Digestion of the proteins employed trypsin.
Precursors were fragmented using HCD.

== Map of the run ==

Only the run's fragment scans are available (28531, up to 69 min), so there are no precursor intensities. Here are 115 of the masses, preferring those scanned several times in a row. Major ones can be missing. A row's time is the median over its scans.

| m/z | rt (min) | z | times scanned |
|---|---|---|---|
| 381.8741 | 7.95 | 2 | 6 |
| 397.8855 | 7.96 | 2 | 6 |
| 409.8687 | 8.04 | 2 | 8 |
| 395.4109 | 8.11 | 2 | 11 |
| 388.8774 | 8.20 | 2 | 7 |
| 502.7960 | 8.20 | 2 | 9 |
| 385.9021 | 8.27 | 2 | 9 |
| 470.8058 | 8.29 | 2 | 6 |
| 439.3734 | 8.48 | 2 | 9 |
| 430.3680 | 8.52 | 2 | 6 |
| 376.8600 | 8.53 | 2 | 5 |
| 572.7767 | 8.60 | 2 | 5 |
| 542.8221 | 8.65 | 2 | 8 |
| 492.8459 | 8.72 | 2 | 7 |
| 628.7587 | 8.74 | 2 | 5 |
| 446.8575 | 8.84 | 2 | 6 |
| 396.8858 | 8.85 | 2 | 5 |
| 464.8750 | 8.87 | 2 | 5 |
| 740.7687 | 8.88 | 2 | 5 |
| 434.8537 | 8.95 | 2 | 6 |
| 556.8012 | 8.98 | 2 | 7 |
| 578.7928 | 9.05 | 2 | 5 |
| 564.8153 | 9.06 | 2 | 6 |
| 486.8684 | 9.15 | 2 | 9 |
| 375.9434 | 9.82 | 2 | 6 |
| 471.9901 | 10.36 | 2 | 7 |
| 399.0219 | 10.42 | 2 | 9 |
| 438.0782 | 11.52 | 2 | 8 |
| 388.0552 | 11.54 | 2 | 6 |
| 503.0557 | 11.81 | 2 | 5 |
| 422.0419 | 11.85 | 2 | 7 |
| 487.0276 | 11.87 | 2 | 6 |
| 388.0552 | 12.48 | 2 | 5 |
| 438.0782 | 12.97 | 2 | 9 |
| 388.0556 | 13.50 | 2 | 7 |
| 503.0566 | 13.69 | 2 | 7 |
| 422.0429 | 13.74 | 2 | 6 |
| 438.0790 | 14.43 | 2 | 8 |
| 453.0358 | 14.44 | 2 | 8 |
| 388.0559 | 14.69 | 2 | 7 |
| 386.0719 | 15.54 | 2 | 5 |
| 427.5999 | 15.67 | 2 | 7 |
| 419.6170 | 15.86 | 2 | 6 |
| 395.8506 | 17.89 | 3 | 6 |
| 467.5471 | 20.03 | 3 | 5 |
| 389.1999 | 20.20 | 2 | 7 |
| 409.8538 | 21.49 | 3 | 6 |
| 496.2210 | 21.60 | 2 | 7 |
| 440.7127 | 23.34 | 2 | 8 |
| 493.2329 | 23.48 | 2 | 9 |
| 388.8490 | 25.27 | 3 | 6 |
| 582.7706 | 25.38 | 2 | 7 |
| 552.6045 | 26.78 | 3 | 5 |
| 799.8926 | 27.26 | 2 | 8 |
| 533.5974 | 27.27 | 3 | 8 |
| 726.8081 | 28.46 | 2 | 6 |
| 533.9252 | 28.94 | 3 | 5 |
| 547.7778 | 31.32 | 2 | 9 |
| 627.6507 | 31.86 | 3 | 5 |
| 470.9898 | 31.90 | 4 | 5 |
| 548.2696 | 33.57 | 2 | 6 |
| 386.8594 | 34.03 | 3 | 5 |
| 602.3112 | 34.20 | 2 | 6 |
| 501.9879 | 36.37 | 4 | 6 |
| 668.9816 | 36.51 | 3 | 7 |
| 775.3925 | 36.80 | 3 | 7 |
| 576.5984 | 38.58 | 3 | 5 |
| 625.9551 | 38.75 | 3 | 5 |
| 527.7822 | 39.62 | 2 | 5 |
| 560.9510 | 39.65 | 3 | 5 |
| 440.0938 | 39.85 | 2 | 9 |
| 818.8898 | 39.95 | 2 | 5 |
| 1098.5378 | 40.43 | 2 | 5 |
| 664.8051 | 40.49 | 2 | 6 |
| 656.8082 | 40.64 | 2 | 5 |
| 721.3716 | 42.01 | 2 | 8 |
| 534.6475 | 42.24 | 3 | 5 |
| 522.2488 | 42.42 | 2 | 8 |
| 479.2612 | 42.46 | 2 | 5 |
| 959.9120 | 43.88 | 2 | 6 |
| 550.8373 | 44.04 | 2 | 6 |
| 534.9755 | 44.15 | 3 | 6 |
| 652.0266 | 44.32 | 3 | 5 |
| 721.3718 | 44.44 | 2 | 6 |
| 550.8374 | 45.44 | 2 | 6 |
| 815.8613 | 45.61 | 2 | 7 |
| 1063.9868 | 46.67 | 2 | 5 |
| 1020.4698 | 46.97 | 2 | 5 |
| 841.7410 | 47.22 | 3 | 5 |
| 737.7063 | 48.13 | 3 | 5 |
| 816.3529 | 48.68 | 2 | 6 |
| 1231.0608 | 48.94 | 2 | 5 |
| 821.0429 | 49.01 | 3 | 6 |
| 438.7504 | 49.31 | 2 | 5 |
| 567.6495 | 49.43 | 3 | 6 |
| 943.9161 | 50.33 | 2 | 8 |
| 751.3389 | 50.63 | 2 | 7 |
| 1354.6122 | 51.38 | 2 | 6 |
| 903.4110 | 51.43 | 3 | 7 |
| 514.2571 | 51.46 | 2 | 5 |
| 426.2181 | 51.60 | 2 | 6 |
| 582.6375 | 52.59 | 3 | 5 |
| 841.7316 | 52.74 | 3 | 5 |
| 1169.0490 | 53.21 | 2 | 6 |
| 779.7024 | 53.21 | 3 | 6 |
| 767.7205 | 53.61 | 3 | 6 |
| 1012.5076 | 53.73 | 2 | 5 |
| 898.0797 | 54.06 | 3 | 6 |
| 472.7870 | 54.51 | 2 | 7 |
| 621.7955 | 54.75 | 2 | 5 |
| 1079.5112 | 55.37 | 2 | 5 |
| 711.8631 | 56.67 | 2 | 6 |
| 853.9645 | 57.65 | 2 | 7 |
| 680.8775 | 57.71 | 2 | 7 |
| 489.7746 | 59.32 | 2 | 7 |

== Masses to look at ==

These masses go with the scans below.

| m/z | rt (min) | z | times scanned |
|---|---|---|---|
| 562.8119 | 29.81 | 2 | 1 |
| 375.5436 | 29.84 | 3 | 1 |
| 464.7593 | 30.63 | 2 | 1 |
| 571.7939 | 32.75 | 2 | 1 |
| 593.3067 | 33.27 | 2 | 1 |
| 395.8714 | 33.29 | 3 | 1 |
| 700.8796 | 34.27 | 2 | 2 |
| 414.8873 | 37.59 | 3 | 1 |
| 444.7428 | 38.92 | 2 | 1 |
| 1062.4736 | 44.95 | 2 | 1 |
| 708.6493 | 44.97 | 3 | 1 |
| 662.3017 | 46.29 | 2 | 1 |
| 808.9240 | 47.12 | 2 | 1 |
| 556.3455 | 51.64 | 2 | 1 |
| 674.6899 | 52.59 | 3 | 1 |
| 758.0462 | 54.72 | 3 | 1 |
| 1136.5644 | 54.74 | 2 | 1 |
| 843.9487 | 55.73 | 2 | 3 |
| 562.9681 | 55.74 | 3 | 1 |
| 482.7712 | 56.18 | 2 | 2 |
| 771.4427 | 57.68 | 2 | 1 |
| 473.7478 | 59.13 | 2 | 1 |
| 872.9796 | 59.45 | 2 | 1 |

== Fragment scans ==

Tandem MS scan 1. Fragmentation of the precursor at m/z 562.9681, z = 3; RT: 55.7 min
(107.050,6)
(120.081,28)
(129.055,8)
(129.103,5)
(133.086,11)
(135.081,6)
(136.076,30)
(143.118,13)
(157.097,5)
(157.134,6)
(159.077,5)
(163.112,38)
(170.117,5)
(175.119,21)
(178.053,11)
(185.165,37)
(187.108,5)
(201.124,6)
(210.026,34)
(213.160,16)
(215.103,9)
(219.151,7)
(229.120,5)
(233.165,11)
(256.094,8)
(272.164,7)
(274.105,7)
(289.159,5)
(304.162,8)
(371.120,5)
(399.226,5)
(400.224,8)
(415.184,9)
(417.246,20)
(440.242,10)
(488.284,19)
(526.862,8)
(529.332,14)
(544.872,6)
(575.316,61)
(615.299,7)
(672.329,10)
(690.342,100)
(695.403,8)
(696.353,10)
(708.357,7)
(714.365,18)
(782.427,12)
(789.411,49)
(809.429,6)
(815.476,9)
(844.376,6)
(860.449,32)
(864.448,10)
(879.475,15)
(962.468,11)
Likeliest peptide: VLLDADSLAVDSALER
Probability: 0.99
Other possibilities: none found
Peak labels: {"y(6)": 690.342, "y(5)": 575.316, "y(7)": 789.411, "a(2)": 185.165, "y(8)": 860.449, "y(1)": 175.119, "y(3)": 417.246, "y(4)": 488.284, "b(7)": 714.365, "b(2)": 213.160, "b(7)-H2O": 696.353, "y(6)-H2O": 672.329, "int. VD": 215.103, "int. LDAD": 415.184, "y(3)-NH3": 400.224, "y(2)": 304.162, "int. ADS-H2O": 256.094, "int. ADS": 274.105, "y(12)-NH3²⁺": 615.299, "int. SL": 201.124, "int. LAVD": 399.226, "int. VD-CO": 187.108, "int. LD": 229.120, "int. SA": 159.077}

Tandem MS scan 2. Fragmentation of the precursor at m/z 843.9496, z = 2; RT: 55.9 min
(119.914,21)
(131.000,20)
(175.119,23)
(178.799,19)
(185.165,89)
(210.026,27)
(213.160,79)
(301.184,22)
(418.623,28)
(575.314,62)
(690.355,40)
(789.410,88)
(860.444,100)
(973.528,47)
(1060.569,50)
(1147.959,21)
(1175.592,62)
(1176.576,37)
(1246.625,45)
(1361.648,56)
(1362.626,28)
Same neutral mass as scan 1, in a different charge state and at about the same time. Shared peaks include that scan's b(2), y(1), y(5), y(7) and y(8).
Likeliest peptide: VLLDADSLAVDSALER
Probability: 0.99
Other possibilities: none found
Peak labels: {"y(8)": 860.444, "a(2)": 185.165, "y(7)": 789.410, "b(2)": 213.160, "y(11)": 1175.592, "y(5)": 575.314, "y(13)": 1361.648, "y(10)": 1060.569, "y(9)": 973.528, "y(12)": 1246.625, "y(1)": 175.119}

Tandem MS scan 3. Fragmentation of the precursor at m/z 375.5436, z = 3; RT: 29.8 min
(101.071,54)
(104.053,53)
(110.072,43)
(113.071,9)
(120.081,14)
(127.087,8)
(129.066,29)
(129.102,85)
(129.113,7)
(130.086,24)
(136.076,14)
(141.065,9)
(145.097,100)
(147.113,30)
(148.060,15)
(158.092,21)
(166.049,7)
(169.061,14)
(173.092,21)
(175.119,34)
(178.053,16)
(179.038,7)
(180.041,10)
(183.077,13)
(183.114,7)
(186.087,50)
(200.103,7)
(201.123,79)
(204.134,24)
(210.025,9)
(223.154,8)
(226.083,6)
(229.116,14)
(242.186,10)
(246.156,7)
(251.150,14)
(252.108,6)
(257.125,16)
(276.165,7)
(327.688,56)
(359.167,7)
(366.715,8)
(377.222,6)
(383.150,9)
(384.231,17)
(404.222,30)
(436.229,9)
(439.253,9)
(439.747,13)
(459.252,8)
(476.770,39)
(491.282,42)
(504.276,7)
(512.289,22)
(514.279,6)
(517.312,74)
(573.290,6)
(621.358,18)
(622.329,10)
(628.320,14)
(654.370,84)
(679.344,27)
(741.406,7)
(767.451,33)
Likeliest peptide: TAGQLHLQTR
Probability: 0.99
Other possibilities: none found
Peak labels: {"a(2)": 145.097, "y(5)": 654.370, "y(4)": 517.312, "y(5)²⁺": 327.688, "immonium Q": 101.071, "int. GQ": 186.087, "immonium H": 110.072, "y(8)²⁺": 476.770, "y(1)": 175.119, "y(6)": 767.451, "y(3)": 404.222, "int. AG": 129.066, "y(9)²⁺": 512.289, "b(2)": 173.092, "y(1)-NH3": 158.092, "y(6)²⁺": 384.231, "int. AGQ": 257.125, "int. LH": 251.150, "y(7)-NH3²⁺": 439.747, "int. GQLH": 436.229, "y(7)-H2O²⁺": 439.253, "int. LH-CO": 223.154, "immonium R": 129.113, "y(2)": 276.165}

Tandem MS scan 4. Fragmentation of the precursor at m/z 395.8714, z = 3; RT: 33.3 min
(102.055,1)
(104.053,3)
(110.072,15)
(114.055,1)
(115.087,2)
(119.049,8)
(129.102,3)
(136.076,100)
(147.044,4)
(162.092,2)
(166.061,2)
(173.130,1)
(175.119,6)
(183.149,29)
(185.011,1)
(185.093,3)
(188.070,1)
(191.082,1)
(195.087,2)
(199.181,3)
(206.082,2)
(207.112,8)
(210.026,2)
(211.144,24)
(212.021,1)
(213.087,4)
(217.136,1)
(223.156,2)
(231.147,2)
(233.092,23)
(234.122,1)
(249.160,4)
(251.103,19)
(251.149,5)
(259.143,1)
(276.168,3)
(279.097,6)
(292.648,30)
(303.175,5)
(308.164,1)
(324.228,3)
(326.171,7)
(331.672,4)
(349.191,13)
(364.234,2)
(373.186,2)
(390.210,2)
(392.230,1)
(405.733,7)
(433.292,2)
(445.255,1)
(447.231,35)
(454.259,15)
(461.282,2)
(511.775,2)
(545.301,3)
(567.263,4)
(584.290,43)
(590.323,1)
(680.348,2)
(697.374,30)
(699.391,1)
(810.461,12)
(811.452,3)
Likeliest peptide: YDPLLHGNTR
Probability: 0.99
Other possibilities: none found
Peak labels: {"immonium Y": 136.076, "y(5)": 584.290, "y(4)": 447.231, "y(6)": 697.374, "y(5)²⁺": 292.648, "int. PL-CO": 183.149, "int. PL": 211.144, "a(2)": 251.103, "immonium H": 110.072, "y(8)²⁺": 454.259, "y(6)²⁺": 349.191, "y(7)": 810.461, "y(7)²⁺": 405.733, "int. DPL": 326.171, "y(1)": 175.119, "b(2)": 279.097, "int. LH": 251.149, "y(8)³⁺": 303.175, "int. DP": 213.087, "y(5)-NH3": 567.263, "y(2)": 276.168, "int. DP-CO": 185.093, "int. PLL": 324.228, "y(3)": 390.210, "int. LH-CO": 223.156, "int. LLH": 364.234, "y(6)-NH3": 680.348, "int. HG": 195.087, "y(9)²⁺": 511.775, "y(3)-NH3": 373.186, "y(2)-NH3": 259.143, "y(8)-H2O²⁺": 445.255}

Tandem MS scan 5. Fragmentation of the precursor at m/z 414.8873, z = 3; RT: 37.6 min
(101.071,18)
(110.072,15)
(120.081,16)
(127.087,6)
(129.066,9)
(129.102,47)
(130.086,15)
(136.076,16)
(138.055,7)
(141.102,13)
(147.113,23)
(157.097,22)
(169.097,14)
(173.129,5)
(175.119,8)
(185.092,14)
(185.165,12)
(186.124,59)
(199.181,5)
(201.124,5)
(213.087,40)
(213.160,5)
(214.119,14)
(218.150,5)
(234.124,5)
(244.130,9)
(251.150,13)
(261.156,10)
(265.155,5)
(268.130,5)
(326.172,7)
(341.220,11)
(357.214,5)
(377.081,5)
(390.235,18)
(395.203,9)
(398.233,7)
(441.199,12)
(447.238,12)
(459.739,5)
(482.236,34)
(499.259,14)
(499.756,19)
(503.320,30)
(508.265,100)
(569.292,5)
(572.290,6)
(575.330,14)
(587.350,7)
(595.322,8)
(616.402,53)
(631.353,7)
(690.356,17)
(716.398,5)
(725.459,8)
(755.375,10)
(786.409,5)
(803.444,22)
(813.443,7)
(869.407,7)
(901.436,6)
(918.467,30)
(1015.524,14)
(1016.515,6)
Likeliest peptide: VGAPDLDKWNK
Probability: 0.99
Other possibilities: none found
Peak labels: {"y(8)²⁺": 508.265, "a(2)": 129.102, "int. PD": 213.087, "y(7)": 918.467, "y(1)": 147.113, "y(6)": 803.444, "b(2)": 157.097, "y(8)-NH3²⁺": 499.756, "int. GA-CO": 101.071, "y(5)": 690.356, "y(1)-NH3": 130.086, "y(8)": 1015.524, "int. AP": 169.097, "y(8)-H2O²⁺": 499.259, "y(4)": 575.330, "int. PD-CO": 185.092, "int. AP-CO": 141.102, "int. PDLD": 441.199, "y(3)": 447.238, "y(2)": 261.156, "int. PDLDKW": 755.375, "int. GA": 129.066, "y(2)-NH3": 244.130, "int. PDL": 326.172, "y(10)²⁺": 572.290, "y(7)-NH3": 901.436, "y(7)²⁺": 459.739, "int. PDLDK": 569.292, "y(6)-NH3": 786.409, "int. LDK": 357.214}

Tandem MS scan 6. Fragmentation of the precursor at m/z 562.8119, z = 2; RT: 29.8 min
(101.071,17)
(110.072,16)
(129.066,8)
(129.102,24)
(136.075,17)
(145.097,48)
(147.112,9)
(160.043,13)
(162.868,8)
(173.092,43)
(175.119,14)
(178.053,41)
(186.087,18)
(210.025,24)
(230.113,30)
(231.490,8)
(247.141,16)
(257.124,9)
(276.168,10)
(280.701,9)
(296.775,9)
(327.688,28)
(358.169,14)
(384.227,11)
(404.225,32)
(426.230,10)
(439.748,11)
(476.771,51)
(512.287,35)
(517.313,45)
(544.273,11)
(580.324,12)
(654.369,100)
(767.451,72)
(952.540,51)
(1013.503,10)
Same neutral mass as scan 3, in a different charge state and at about the same time. Shared peaks include scan 3's y(3), y(4), y(5), y(5)²⁺, y(6), y(6)²⁺, y(8)²⁺ and y(9)²⁺.
Likeliest peptide: TAGQLHLQTR
Probability: 0.99
Other possibilities: none found
Peak labels: {"y(5)": 654.369, "y(6)": 767.451, "y(8)": 952.540, "y(8)²⁺": 476.771, "a(2)": 145.097, "y(4)": 517.313, "b(2)": 173.092, "y(9)²⁺": 512.287, "y(3)": 404.225, "b(3)": 230.113, "y(5)²⁺": 327.688, "int. GQ": 186.087, "immonium Q": 101.071, "immonium H": 110.072, "y(1)": 175.119, "b(4)": 358.169, "y(7)-NH3²⁺": 439.748, "y(6)²⁺": 384.227, "y(2)": 276.168, "int. AGQ": 257.124, "int. AG": 129.066}

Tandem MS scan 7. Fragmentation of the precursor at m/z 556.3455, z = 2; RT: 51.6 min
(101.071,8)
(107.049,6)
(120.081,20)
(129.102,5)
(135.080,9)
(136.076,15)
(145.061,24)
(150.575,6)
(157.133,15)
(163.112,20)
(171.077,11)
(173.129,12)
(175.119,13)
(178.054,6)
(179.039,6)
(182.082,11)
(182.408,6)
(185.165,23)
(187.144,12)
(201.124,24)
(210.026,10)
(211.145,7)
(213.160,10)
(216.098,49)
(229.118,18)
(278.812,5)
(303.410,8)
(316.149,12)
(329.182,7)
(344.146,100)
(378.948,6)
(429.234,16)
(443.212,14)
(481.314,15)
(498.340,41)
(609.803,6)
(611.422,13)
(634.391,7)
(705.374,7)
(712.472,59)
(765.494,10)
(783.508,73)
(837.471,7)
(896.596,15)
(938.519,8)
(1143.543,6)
Likeliest peptide: SGALATLPLIR
Probability: 0.99
Other possibilities: none found
Peak labels: {"y(7)": 783.508, "y(6)": 712.472, "b(3)": 216.098, "y(4)": 498.340, "b(2)": 145.061, "y(4)-NH3": 481.314, "y(8)": 896.596, "y(1)": 175.119, "y(5)": 611.422, "y(7)-H2O": 765.494, "b(4)": 329.182, "int. LP": 211.145}

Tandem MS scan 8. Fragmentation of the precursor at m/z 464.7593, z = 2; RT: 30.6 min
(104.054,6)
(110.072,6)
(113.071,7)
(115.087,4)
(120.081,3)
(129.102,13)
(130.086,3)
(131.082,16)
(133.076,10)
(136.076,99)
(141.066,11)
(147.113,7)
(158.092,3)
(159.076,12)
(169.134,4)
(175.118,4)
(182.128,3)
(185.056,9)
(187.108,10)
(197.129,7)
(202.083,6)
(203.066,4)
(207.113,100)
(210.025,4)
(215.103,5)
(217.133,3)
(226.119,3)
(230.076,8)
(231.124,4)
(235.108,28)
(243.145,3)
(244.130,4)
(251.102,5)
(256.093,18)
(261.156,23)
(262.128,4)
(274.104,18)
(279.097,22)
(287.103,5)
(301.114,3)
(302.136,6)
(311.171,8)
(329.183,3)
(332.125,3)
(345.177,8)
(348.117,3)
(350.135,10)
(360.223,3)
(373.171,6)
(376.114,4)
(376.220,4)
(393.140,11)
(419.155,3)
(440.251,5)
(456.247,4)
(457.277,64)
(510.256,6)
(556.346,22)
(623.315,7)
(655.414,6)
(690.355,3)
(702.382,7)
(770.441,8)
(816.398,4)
Likeliest peptide: ASDVVPVNK
Probability: 0.99
Other possibilities: none found
Peak labels: {"y(4)": 457.277, "y(2)": 261.156, "y(5)": 556.346, "b(3)": 274.104, "b(3)-H2O": 256.093, "a(2)": 131.082, "y(1)-H2O": 129.102, "b(2)": 159.076, "b(2)-H2O": 141.066, "y(7)": 770.441, "a(4)": 345.177, "int. PVN": 311.171, "y(1)": 147.113, "b(4)": 373.171, "int. SDV": 302.136, "y(6)": 655.414, "y(4)-NH3": 440.251, "y(2)-NH3": 244.130, "precursor-NH3²⁺": 456.247, "y(1)-NH3": 130.086, "y(3)": 360.223, "y(2)-H2O": 243.145}

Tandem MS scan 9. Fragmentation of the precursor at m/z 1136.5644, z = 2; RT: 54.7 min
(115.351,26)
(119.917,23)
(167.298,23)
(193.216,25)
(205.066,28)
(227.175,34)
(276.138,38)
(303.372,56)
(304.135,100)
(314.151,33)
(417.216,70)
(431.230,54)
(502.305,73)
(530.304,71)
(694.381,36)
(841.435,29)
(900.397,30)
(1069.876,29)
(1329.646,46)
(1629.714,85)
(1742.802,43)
Likeliest peptide: LIM(+15.99)GVIGDQGDSTQFAEYIAK
Probability: 0.90
Other possibilities: none found
Peak labels: {"y(15)": 1629.714, "a(5)": 502.305, "b(5)": 530.304, "int. IM(+15.99)GV": 417.216, "b(4)": 431.230, "y(12)": 1329.646, "y(16)": 1742.802, "y(6)": 694.381, "b(2)": 227.175, "y(7)": 841.435}

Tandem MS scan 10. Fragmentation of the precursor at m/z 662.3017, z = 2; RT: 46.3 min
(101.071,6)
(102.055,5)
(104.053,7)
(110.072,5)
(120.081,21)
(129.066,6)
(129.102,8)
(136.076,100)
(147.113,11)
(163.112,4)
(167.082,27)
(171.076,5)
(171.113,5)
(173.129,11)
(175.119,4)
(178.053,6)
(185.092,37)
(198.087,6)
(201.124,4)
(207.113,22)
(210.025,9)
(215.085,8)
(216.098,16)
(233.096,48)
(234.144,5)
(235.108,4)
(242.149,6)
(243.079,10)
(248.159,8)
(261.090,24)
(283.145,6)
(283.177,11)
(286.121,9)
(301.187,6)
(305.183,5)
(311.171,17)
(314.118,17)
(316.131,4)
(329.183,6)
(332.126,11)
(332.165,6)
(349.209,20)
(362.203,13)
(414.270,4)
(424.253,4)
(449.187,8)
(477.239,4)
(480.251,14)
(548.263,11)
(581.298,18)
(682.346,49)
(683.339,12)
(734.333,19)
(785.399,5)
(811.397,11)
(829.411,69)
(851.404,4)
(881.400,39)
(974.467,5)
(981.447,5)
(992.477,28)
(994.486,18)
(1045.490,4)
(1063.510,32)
Likeliest peptide: EMAYFTTMTTK
Probability: 0.99
Other possibilities: none found
Peak labels: {"immonium Y": 136.076, "y(7)": 829.411, "y(6)": 682.346, "a(2)": 233.096, "y(9)": 1063.510, "y(8)": 992.477, "b(2)": 261.090, "int. AY-CO": 207.113, "immonium F": 120.081, "y(3)": 349.209, "y(5)": 581.298, "b(3)-H2O": 314.118, "y(4)": 480.251, "b(3)": 332.126, "y(1)": 147.113, "y(7)-H2O": 811.397, "b(2)-H2O": 243.079, "y(1)-H2O": 129.102, "y(2)": 248.159, "immonium M": 104.053, "a(1)": 102.055, "y(8)-H2O": 974.467, "int. AY": 235.108, "y(9)-H2O": 1045.490}
Apparently also in the isolation window: GASILFADADGASK/2 at m/z 661.83, with b(2) 129.066, b(3) 216.098, y(2) 234.144, y(3) 305.183, b(4) 329.183, y(4) 362.203, y(8) 734.333, y(9) 881.400, y(10) 994.486

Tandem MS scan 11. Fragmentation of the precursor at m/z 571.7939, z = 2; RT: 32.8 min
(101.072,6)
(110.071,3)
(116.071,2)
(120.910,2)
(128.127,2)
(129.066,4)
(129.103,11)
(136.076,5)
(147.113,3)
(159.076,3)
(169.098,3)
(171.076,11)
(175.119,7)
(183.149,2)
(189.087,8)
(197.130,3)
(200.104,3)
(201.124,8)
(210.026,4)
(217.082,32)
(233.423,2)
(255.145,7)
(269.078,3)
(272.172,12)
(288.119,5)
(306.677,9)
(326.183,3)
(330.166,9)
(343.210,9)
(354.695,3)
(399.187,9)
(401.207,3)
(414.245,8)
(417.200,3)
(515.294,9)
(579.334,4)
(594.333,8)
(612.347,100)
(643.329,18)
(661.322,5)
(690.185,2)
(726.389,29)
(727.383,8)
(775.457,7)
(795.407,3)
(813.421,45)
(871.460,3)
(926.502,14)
Likeliest peptide: TDLSNPTAAPR
Probability: 0.99
Other possibilities: none found
Peak labels: {"y(6)": 612.347, "y(8)": 813.421, "b(2)": 217.082, "y(7)": 726.389, "y(9)": 926.502, "y(2)": 272.172, "y(3)": 343.210, "y(5)": 515.294, "y(6)²⁺": 306.677, "b(3)": 330.166, "b(4)-H2O": 399.187, "a(2)": 189.087, "y(6)-H2O": 594.333, "y(4)": 414.245, "int. LS": 201.124, "y(1)": 175.119, "y(2)-NH3": 255.145, "y(3)-NH3": 326.183, "int. AP": 169.098, "b(4)": 417.200, "y(8)-H2O": 795.407, "y(7)-H2O²⁺": 354.695}

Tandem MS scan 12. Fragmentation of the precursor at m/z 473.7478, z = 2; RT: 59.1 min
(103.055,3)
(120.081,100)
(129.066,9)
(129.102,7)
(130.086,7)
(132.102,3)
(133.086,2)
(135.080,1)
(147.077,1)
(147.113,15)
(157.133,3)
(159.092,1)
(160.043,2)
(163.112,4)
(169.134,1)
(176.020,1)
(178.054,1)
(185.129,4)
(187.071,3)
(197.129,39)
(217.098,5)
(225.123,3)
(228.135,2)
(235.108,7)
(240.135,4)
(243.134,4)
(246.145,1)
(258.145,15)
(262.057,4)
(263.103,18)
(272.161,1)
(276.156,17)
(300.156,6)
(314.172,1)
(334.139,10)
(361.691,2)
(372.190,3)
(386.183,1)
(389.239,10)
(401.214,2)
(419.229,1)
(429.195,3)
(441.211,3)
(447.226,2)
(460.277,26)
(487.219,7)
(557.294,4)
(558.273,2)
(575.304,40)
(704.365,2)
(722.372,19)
Likeliest peptide: (-17.03)-QIFDALEK
Probability: 0.99
Other possibilities: none found
Peak labels: {"immonium F": 120.081, "y(5)": 575.304, "a(2)": 197.129, "y(4)": 460.277, "y(6)": 722.372, "int. FD": 263.103, "y(2)": 276.156, "y(1)": 147.113, "y(2)-H2O": 258.145, "int. FDA": 334.139, "y(3)": 389.239, "y(1)-NH3": 130.086, "y(1)-H2O": 129.102, "b(4)": 487.219, "int. FD-CO": 235.108, "int. DAL": 300.156, "int. LE": 243.134, "y(5)-H2O": 557.294, "int. AL": 185.129, "b(3)": 372.190, "b(2)": 225.123, "int. DA": 187.071, "int. AL-CO": 157.133, "int. DALE": 429.195, "y(6)²⁺": 361.691, "y(5)-NH3": 558.273, "y(6)-H2O": 704.365, "int. IFDA": 447.226, "int. ALE": 314.172}

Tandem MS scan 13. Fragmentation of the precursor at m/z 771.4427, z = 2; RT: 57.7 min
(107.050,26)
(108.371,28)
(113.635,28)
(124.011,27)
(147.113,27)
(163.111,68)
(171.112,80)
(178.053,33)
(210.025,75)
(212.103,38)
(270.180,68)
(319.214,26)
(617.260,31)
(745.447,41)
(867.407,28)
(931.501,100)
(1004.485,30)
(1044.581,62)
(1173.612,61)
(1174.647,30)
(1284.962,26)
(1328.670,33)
Likeliest peptide: VAVVELGEGVSELIK
Probability: 0.90
Other possibilities: none found
Peak labels: {"y(9)": 931.501, "b(2)": 171.112, "b(3)": 270.180, "y(10)": 1044.581, "y(7)": 745.447, "y(1)": 147.113}

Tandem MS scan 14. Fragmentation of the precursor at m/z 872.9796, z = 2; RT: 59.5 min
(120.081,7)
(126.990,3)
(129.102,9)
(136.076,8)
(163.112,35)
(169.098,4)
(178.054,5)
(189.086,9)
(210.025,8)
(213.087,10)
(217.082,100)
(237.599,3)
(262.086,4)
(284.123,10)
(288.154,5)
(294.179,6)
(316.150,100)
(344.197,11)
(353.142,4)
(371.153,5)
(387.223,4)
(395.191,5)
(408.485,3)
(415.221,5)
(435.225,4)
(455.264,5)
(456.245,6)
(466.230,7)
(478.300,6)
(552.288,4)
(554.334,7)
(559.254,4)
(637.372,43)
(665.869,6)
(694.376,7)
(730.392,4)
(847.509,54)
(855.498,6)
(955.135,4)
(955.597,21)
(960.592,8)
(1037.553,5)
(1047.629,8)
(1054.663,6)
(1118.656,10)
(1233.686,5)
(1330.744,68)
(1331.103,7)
Likeliest peptide: SEVVPDASLPLPFVFK
Probability: 0.99
Other possibilities: none found
Peak labels: {"b(2)": 217.082, "b(3)": 316.150, "y(12)": 1330.744, "y(7)": 847.509, "y(5)": 637.372, "int. PFV": 344.197, "y(10)": 1118.656, "int. PDA": 284.123, "int. PD": 213.087, "a(2)": 189.086, "y(1)-H2O": 129.102, "y(9)": 1047.629, "y(8)": 960.592, "immonium F": 120.081, "int. PLPFV": 554.334, "y(2)": 294.179, "y(12)²⁺": 665.869, "b(4)": 415.221, "int. PDAS": 371.153, "y(11)": 1233.686, "int. PLPF": 455.264, "a(3)": 288.154, "a(4)": 387.223}

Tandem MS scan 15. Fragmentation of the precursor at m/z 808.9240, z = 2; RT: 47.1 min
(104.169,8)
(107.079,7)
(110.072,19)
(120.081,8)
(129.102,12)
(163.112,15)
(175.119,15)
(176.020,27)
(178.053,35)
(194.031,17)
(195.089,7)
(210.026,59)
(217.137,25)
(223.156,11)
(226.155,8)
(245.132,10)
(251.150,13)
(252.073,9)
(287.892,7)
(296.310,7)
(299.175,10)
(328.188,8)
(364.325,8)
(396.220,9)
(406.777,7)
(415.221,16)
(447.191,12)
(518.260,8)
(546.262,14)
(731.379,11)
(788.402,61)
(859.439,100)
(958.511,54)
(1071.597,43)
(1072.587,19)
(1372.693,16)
Likeliest peptide: MLSDVLVAGGNSQVAR
Probability: 0.99
Other possibilities: none found
Peak labels: {"y(9)": 859.439, "y(8)": 788.402, "y(10)": 958.511, "y(11)": 1071.597, "a(2)": 217.137, "int. LSDV": 415.221, "y(1)": 175.119, "b(5)": 546.262, "b(4)": 447.191, "y(7)": 731.379, "b(2)": 245.132, "int. DVL": 328.188}

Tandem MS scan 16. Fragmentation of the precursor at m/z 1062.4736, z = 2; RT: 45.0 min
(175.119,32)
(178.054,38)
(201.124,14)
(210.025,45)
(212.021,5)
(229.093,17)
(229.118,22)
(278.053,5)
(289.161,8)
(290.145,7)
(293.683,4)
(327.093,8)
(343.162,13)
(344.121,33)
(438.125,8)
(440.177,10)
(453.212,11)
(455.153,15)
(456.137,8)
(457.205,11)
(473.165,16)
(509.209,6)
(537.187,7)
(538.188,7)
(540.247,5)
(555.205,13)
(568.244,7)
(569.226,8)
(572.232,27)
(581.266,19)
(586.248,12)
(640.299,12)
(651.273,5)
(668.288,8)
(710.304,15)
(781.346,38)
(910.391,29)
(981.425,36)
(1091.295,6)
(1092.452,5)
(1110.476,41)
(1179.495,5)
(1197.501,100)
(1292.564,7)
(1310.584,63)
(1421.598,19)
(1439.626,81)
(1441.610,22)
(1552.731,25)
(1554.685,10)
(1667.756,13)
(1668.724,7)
Likeliest peptide: VENNDIELSEAEAEQYDR
Probability: 0.99
Other possibilities: none found
Peak labels: {"y(10)": 1197.501, "y(12)": 1439.626, "y(11)": 1310.584, "y(9)": 1110.476, "y(6)": 781.346, "y(8)": 981.425, "int. NND": 344.121, "y(1)": 175.119, "y(7)": 910.391, "b(5)": 572.232, "y(13)": 1552.731, "b(2)": 229.118, "y(4)": 581.266, "int. NN": 229.093, "int. ENND": 473.165, "y(5)": 710.304, "a(2)": 201.124, "b(5)-NH3": 555.205, "y(14)": 1667.756, "b(3)": 343.162, "b(4)": 457.205, "y(3)": 453.212, "b(4)-NH3": 440.177, "b(6)-NH3": 668.288, "y(11)-H2O": 1292.564, "y(2)": 290.145, "y(10)-H2O": 1179.495, "y(9)-H2O": 1092.452}

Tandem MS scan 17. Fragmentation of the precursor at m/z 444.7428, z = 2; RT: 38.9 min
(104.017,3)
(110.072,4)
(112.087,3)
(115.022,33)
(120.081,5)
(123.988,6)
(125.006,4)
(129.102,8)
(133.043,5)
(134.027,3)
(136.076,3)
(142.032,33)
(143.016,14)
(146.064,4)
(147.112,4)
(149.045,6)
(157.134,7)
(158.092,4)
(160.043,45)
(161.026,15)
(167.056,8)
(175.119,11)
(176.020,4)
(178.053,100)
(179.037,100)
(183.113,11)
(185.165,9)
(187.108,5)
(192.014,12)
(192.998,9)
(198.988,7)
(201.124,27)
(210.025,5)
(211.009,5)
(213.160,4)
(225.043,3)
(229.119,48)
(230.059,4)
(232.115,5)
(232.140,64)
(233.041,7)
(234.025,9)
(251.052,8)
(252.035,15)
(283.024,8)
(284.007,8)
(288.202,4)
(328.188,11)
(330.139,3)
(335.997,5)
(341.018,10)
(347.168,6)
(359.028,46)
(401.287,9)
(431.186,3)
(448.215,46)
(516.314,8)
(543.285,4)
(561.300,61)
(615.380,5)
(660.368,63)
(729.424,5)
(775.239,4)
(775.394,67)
Likeliest peptide: IDVLTDGR
Probability: 0.99
Other possibilities: none found
Peak labels: {"y(7)": 775.394, "y(2)": 232.140, "y(6)": 660.368, "y(5)": 561.300, "b(2)": 229.119, "y(4)": 448.215, "a(2)": 201.124, "y(1)": 175.119, "b(3)": 328.188, "y(3)": 347.168, "y(5)-H2O": 543.285, "y(1)-NH3": 158.092, "immonium R-NH3": 112.087, "y(3)-NH3": 330.139, "y(4)-NH3": 431.186}

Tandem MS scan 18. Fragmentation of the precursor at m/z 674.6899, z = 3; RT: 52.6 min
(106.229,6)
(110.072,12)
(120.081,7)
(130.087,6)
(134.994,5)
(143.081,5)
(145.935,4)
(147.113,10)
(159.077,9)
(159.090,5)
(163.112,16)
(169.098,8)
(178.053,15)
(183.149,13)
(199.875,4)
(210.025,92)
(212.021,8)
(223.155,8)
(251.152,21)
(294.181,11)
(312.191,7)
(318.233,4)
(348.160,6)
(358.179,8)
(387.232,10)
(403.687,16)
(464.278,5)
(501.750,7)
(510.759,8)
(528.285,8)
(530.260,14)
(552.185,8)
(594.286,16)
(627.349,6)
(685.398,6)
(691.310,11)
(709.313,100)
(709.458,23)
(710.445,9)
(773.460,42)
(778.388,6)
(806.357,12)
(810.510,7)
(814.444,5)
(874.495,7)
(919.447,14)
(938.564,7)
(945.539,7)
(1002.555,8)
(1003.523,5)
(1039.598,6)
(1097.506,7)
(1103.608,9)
Likeliest peptide: HLDDIDPLTGATPLM(+15.99)VAVK
Probability: 0.99
Other possibilities: none found
Peak labels: {"b(6)": 709.313, "y(7)": 773.460, "y(7)-CH4SO": 709.458, "b(2)": 251.152, "b(5)": 594.286, "b(7)²⁺": 403.687, "b(8)": 919.447, "b(10)-H2O²⁺": 530.260, "b(7)": 806.357, "immonium H": 110.072, "b(6)-H2O": 691.310, "int. PLT-H2O": 294.181, "y(7)²⁺": 387.232, "y(1)": 147.113, "y(11)": 1103.608, "int. TG": 159.077, "int. PLM(+15.99)": 358.179, "int. PLM(+15.99)VA": 528.285, "a(2)": 223.155, "y(10)": 1002.555, "b(9)²⁺": 510.759, "y(10)-CH4SO": 938.564, "y(8)-CH4SO": 810.510, "int. PLT": 312.191, "b(9)-H2O²⁺": 501.750, "y(8)": 874.495, "y(9)": 945.539, "int. PLM(+15.99)VAV": 627.349, "b(3)-H2O": 348.160, "y(1)-NH3": 130.087, "y(9)-H2O²⁺": 464.278}

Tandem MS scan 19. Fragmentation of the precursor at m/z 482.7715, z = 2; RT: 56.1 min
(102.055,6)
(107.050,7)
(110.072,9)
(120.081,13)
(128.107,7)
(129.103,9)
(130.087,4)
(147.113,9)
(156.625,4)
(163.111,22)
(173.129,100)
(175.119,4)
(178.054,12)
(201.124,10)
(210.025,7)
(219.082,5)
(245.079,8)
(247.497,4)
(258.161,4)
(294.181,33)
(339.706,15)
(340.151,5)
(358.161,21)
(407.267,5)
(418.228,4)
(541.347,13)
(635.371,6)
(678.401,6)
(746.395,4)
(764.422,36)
Likeliest peptide: SIEDLIFK
Probability: 0.85
Other possibilities: none found
Peak labels: {"a(2)": 173.129, "y(6)": 764.422, "y(2)": 294.181, "int. IED": 358.161, "immonium F": 120.081, "b(2)": 201.124, "y(1)-H2O": 129.103, "y(1)": 147.113, "int. ED": 245.079, "y(5)": 635.371, "immonium E": 102.055, "y(3)": 407.267, "int. IED-H2O": 340.151, "y(1)-NH3": 130.087}

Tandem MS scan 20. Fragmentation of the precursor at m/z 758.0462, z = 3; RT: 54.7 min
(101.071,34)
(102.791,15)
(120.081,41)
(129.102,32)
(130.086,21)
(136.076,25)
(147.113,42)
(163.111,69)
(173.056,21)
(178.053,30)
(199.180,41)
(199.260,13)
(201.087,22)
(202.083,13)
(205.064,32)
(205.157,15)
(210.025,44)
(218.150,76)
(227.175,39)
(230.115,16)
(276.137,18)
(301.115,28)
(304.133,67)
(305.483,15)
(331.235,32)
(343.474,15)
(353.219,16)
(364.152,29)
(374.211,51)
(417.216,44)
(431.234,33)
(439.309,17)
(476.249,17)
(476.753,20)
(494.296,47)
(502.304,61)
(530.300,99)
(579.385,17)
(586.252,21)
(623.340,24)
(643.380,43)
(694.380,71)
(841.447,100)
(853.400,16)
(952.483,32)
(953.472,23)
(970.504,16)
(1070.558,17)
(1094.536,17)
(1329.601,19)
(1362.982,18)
Same neutral mass as scan 9, in a different charge state and at about the same time. Shared peaks include that scan's b(2), b(4), b(5), y(6) and y(7).
Likeliest peptide: LIM(+15.99)GVIGDQGDSTQFAEYIAK
Probability: 0.99
Other possibilities: none found
Peak labels: {"y(7)": 841.447, "b(5)": 530.300, "y(2)": 218.150, "y(6)": 694.380, "int. M(+15.99)GV": 304.133, "a(5)": 502.304, "b(3)": 374.211, "y(4)": 494.296, "int. IM(+15.99)GV": 417.216, "b(6)": 643.380, "y(1)": 147.113, "a(2)": 199.180, "immonium F": 120.081, "b(2)": 227.175, "immonium Q": 101.071, "b(4)": 431.234, "y(1)-H2O": 129.102, "int. M(+15.99)G": 205.064, "y(3)": 331.235, "y(8)-NH3": 952.483, "int. AEY": 364.152, "int. GDQ": 301.115, "immonium Y": 136.076, "y(5)": 623.340, "int. AE": 201.087, "y(1)-NH3": 130.086, "int. GD": 173.056, "y(8)-H2O²⁺+i": 476.753, "int. QF": 276.137, "y(9)": 1070.558, "b(6)-CH4SO": 579.385, "y(8)-H2O²⁺": 476.249, "int. TQ": 230.115}

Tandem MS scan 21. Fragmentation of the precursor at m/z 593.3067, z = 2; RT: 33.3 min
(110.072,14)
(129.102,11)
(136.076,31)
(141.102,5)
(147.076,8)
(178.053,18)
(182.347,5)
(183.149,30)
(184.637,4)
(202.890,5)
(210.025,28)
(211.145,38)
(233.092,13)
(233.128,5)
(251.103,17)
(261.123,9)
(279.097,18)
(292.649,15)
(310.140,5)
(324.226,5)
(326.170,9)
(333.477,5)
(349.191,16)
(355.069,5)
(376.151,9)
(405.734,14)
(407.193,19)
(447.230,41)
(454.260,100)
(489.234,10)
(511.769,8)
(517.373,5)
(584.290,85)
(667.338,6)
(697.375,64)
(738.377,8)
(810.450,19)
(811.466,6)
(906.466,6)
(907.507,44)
Same neutral mass as scan 4, in a different charge state and at about the same time. Recurring here: that scan's y(5), y(5)²⁺, y(6), y(6)²⁺, y(7), y(7)²⁺, y(8)²⁺ and y(9)²⁺.
Likeliest peptide: YDPLLHGNTR
Probability: 0.99
Other possibilities: none found
Peak labels: {"y(8)²⁺": 454.260, "y(5)": 584.290, "y(6)": 697.375, "y(8)": 907.507, "y(4)": 447.230, "int. PL": 211.145, "immonium Y": 136.076, "int. PL-CO": 183.149, "y(7)": 810.450, "b(2)": 279.097, "a(2)": 251.103, "y(6)²⁺": 349.191, "y(5)²⁺": 292.649, "immonium H": 110.072, "y(7)²⁺": 405.734, "b(4)": 489.234, "int. DPL": 326.170, "b(3)": 376.151, "y(9)²⁺": 511.769, "int. PLL": 324.226}

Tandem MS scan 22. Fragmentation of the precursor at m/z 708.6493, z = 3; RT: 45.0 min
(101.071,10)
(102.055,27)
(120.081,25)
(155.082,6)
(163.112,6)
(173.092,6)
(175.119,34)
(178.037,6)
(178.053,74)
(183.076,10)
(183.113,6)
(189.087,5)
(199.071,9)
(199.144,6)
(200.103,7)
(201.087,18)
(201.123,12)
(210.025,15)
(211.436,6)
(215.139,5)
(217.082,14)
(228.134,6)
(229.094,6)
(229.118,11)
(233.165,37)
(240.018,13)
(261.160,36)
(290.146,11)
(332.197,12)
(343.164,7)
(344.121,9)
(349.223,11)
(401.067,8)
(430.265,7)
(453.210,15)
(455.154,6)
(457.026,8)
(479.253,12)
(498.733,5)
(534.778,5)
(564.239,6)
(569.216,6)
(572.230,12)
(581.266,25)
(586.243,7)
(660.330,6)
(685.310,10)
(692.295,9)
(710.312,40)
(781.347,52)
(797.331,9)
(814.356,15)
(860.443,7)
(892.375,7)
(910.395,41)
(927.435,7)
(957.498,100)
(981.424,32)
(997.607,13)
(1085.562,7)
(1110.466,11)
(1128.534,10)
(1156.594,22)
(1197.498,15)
The same neutral mass as scan 16, at another charge and at about the same time. Recurring here: that scan's y(3), y(4), y(5), y(6), y(7), y(8), y(9) and y(10).
Likeliest peptide: VENNDIELSEAEAEQYDR
Probability: 0.99
Other possibilities: none found
Peak labels: {"y(6)": 781.347, "y(7)": 910.395, "y(5)": 710.312, "y(1)": 175.119, "y(8)": 981.424, "immonium E": 102.055, "y(4)": 581.266, "b(7)": 814.356, "y(3)": 453.210, "y(10)": 1197.498, "a(2)": 201.123, "b(5)": 572.230, "y(2)": 290.146, "y(9)": 1110.466, "b(2)": 229.118, "immonium Q": 101.071, "b(6)": 685.310, "y(5)-H2O": 692.295, "int. NND": 344.121, "b(7)-NH3": 797.331, "y(7)-H2O": 892.375, "b(8)": 927.435, "b(3)": 343.164, "y(4)-NH3": 564.239}

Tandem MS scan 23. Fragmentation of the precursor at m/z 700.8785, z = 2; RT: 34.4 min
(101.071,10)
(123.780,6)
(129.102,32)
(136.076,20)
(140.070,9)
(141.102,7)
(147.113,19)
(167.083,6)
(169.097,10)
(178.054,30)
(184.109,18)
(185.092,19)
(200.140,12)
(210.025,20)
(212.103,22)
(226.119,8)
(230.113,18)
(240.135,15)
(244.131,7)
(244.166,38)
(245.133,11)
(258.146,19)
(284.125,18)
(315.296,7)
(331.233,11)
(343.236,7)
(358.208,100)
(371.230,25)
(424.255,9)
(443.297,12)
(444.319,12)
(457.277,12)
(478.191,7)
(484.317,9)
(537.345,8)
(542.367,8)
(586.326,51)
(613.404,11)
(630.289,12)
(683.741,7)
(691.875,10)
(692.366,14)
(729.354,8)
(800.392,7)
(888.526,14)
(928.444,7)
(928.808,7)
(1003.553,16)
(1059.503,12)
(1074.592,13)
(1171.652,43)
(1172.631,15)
Likeliest peptide: QTPADFQAVAKPK
Probability: 0.99
Other possibilities: none found
Peak labels: {"y(11)²⁺": 586.326, "y(11)": 1171.652, "y(2)": 244.166, "y(1)-H2O": 129.102, "y(7)²⁺": 371.230, "b(2)-H2O": 212.103, "y(1)": 147.113, "int. PAD": 284.125, "b(2)": 230.113, "y(9)": 1003.553, "y(8)": 888.526, "precursor-NH3²⁺": 692.366, "y(10)": 1074.592, "int. PADFQA": 630.289, "y(4)": 443.297, "y(6)": 613.404, "precursor-H2O²⁺": 691.875, "a(1)": 101.071, "y(5)": 542.367}

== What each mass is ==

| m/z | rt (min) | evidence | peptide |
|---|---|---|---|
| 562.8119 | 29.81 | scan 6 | TAGQLHLQTR |
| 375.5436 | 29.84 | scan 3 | TAGQLHLQTR |
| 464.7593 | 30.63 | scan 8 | ASDVVPVNK |
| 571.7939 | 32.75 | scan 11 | TDLSNPTAAPR |
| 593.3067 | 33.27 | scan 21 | YDPLLHGNTR |
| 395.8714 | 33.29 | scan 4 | YDPLLHGNTR |
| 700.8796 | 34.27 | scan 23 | QTPADFQAVAKPK |
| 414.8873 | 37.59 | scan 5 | VGAPDLDKWNK |
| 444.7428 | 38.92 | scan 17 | IDVLTDGR |
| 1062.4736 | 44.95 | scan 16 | VENNDIELSEAEAEQYDR |
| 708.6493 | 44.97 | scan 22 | VENNDIELSEAEAEQYDR |
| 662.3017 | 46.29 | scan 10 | EMAYFTTMTTK |
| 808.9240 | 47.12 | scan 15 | MLSDVLVAGGNSQVAR |
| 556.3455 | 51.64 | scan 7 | SGALATLPLIR |
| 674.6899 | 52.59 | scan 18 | HLDDIDPLTGATPLM(+15.99)VAVK |
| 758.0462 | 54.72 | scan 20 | LIM(+15.99)GVIGDQGDSTQFAEYIAK |
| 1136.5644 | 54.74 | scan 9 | LIM(+15.99)GVIGDQGDSTQFAEYIAK |
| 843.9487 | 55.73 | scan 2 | VLLDADSLAVDSALER |
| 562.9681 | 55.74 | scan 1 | VLLDADSLAVDSALER |
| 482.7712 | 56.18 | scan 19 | SIEDLIFK |
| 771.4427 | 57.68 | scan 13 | VAVVELGEGVSELIK |
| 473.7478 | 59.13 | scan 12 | (-17.03)-QIFDALEK |
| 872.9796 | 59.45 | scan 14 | SEVVPDASLPLPFVFK |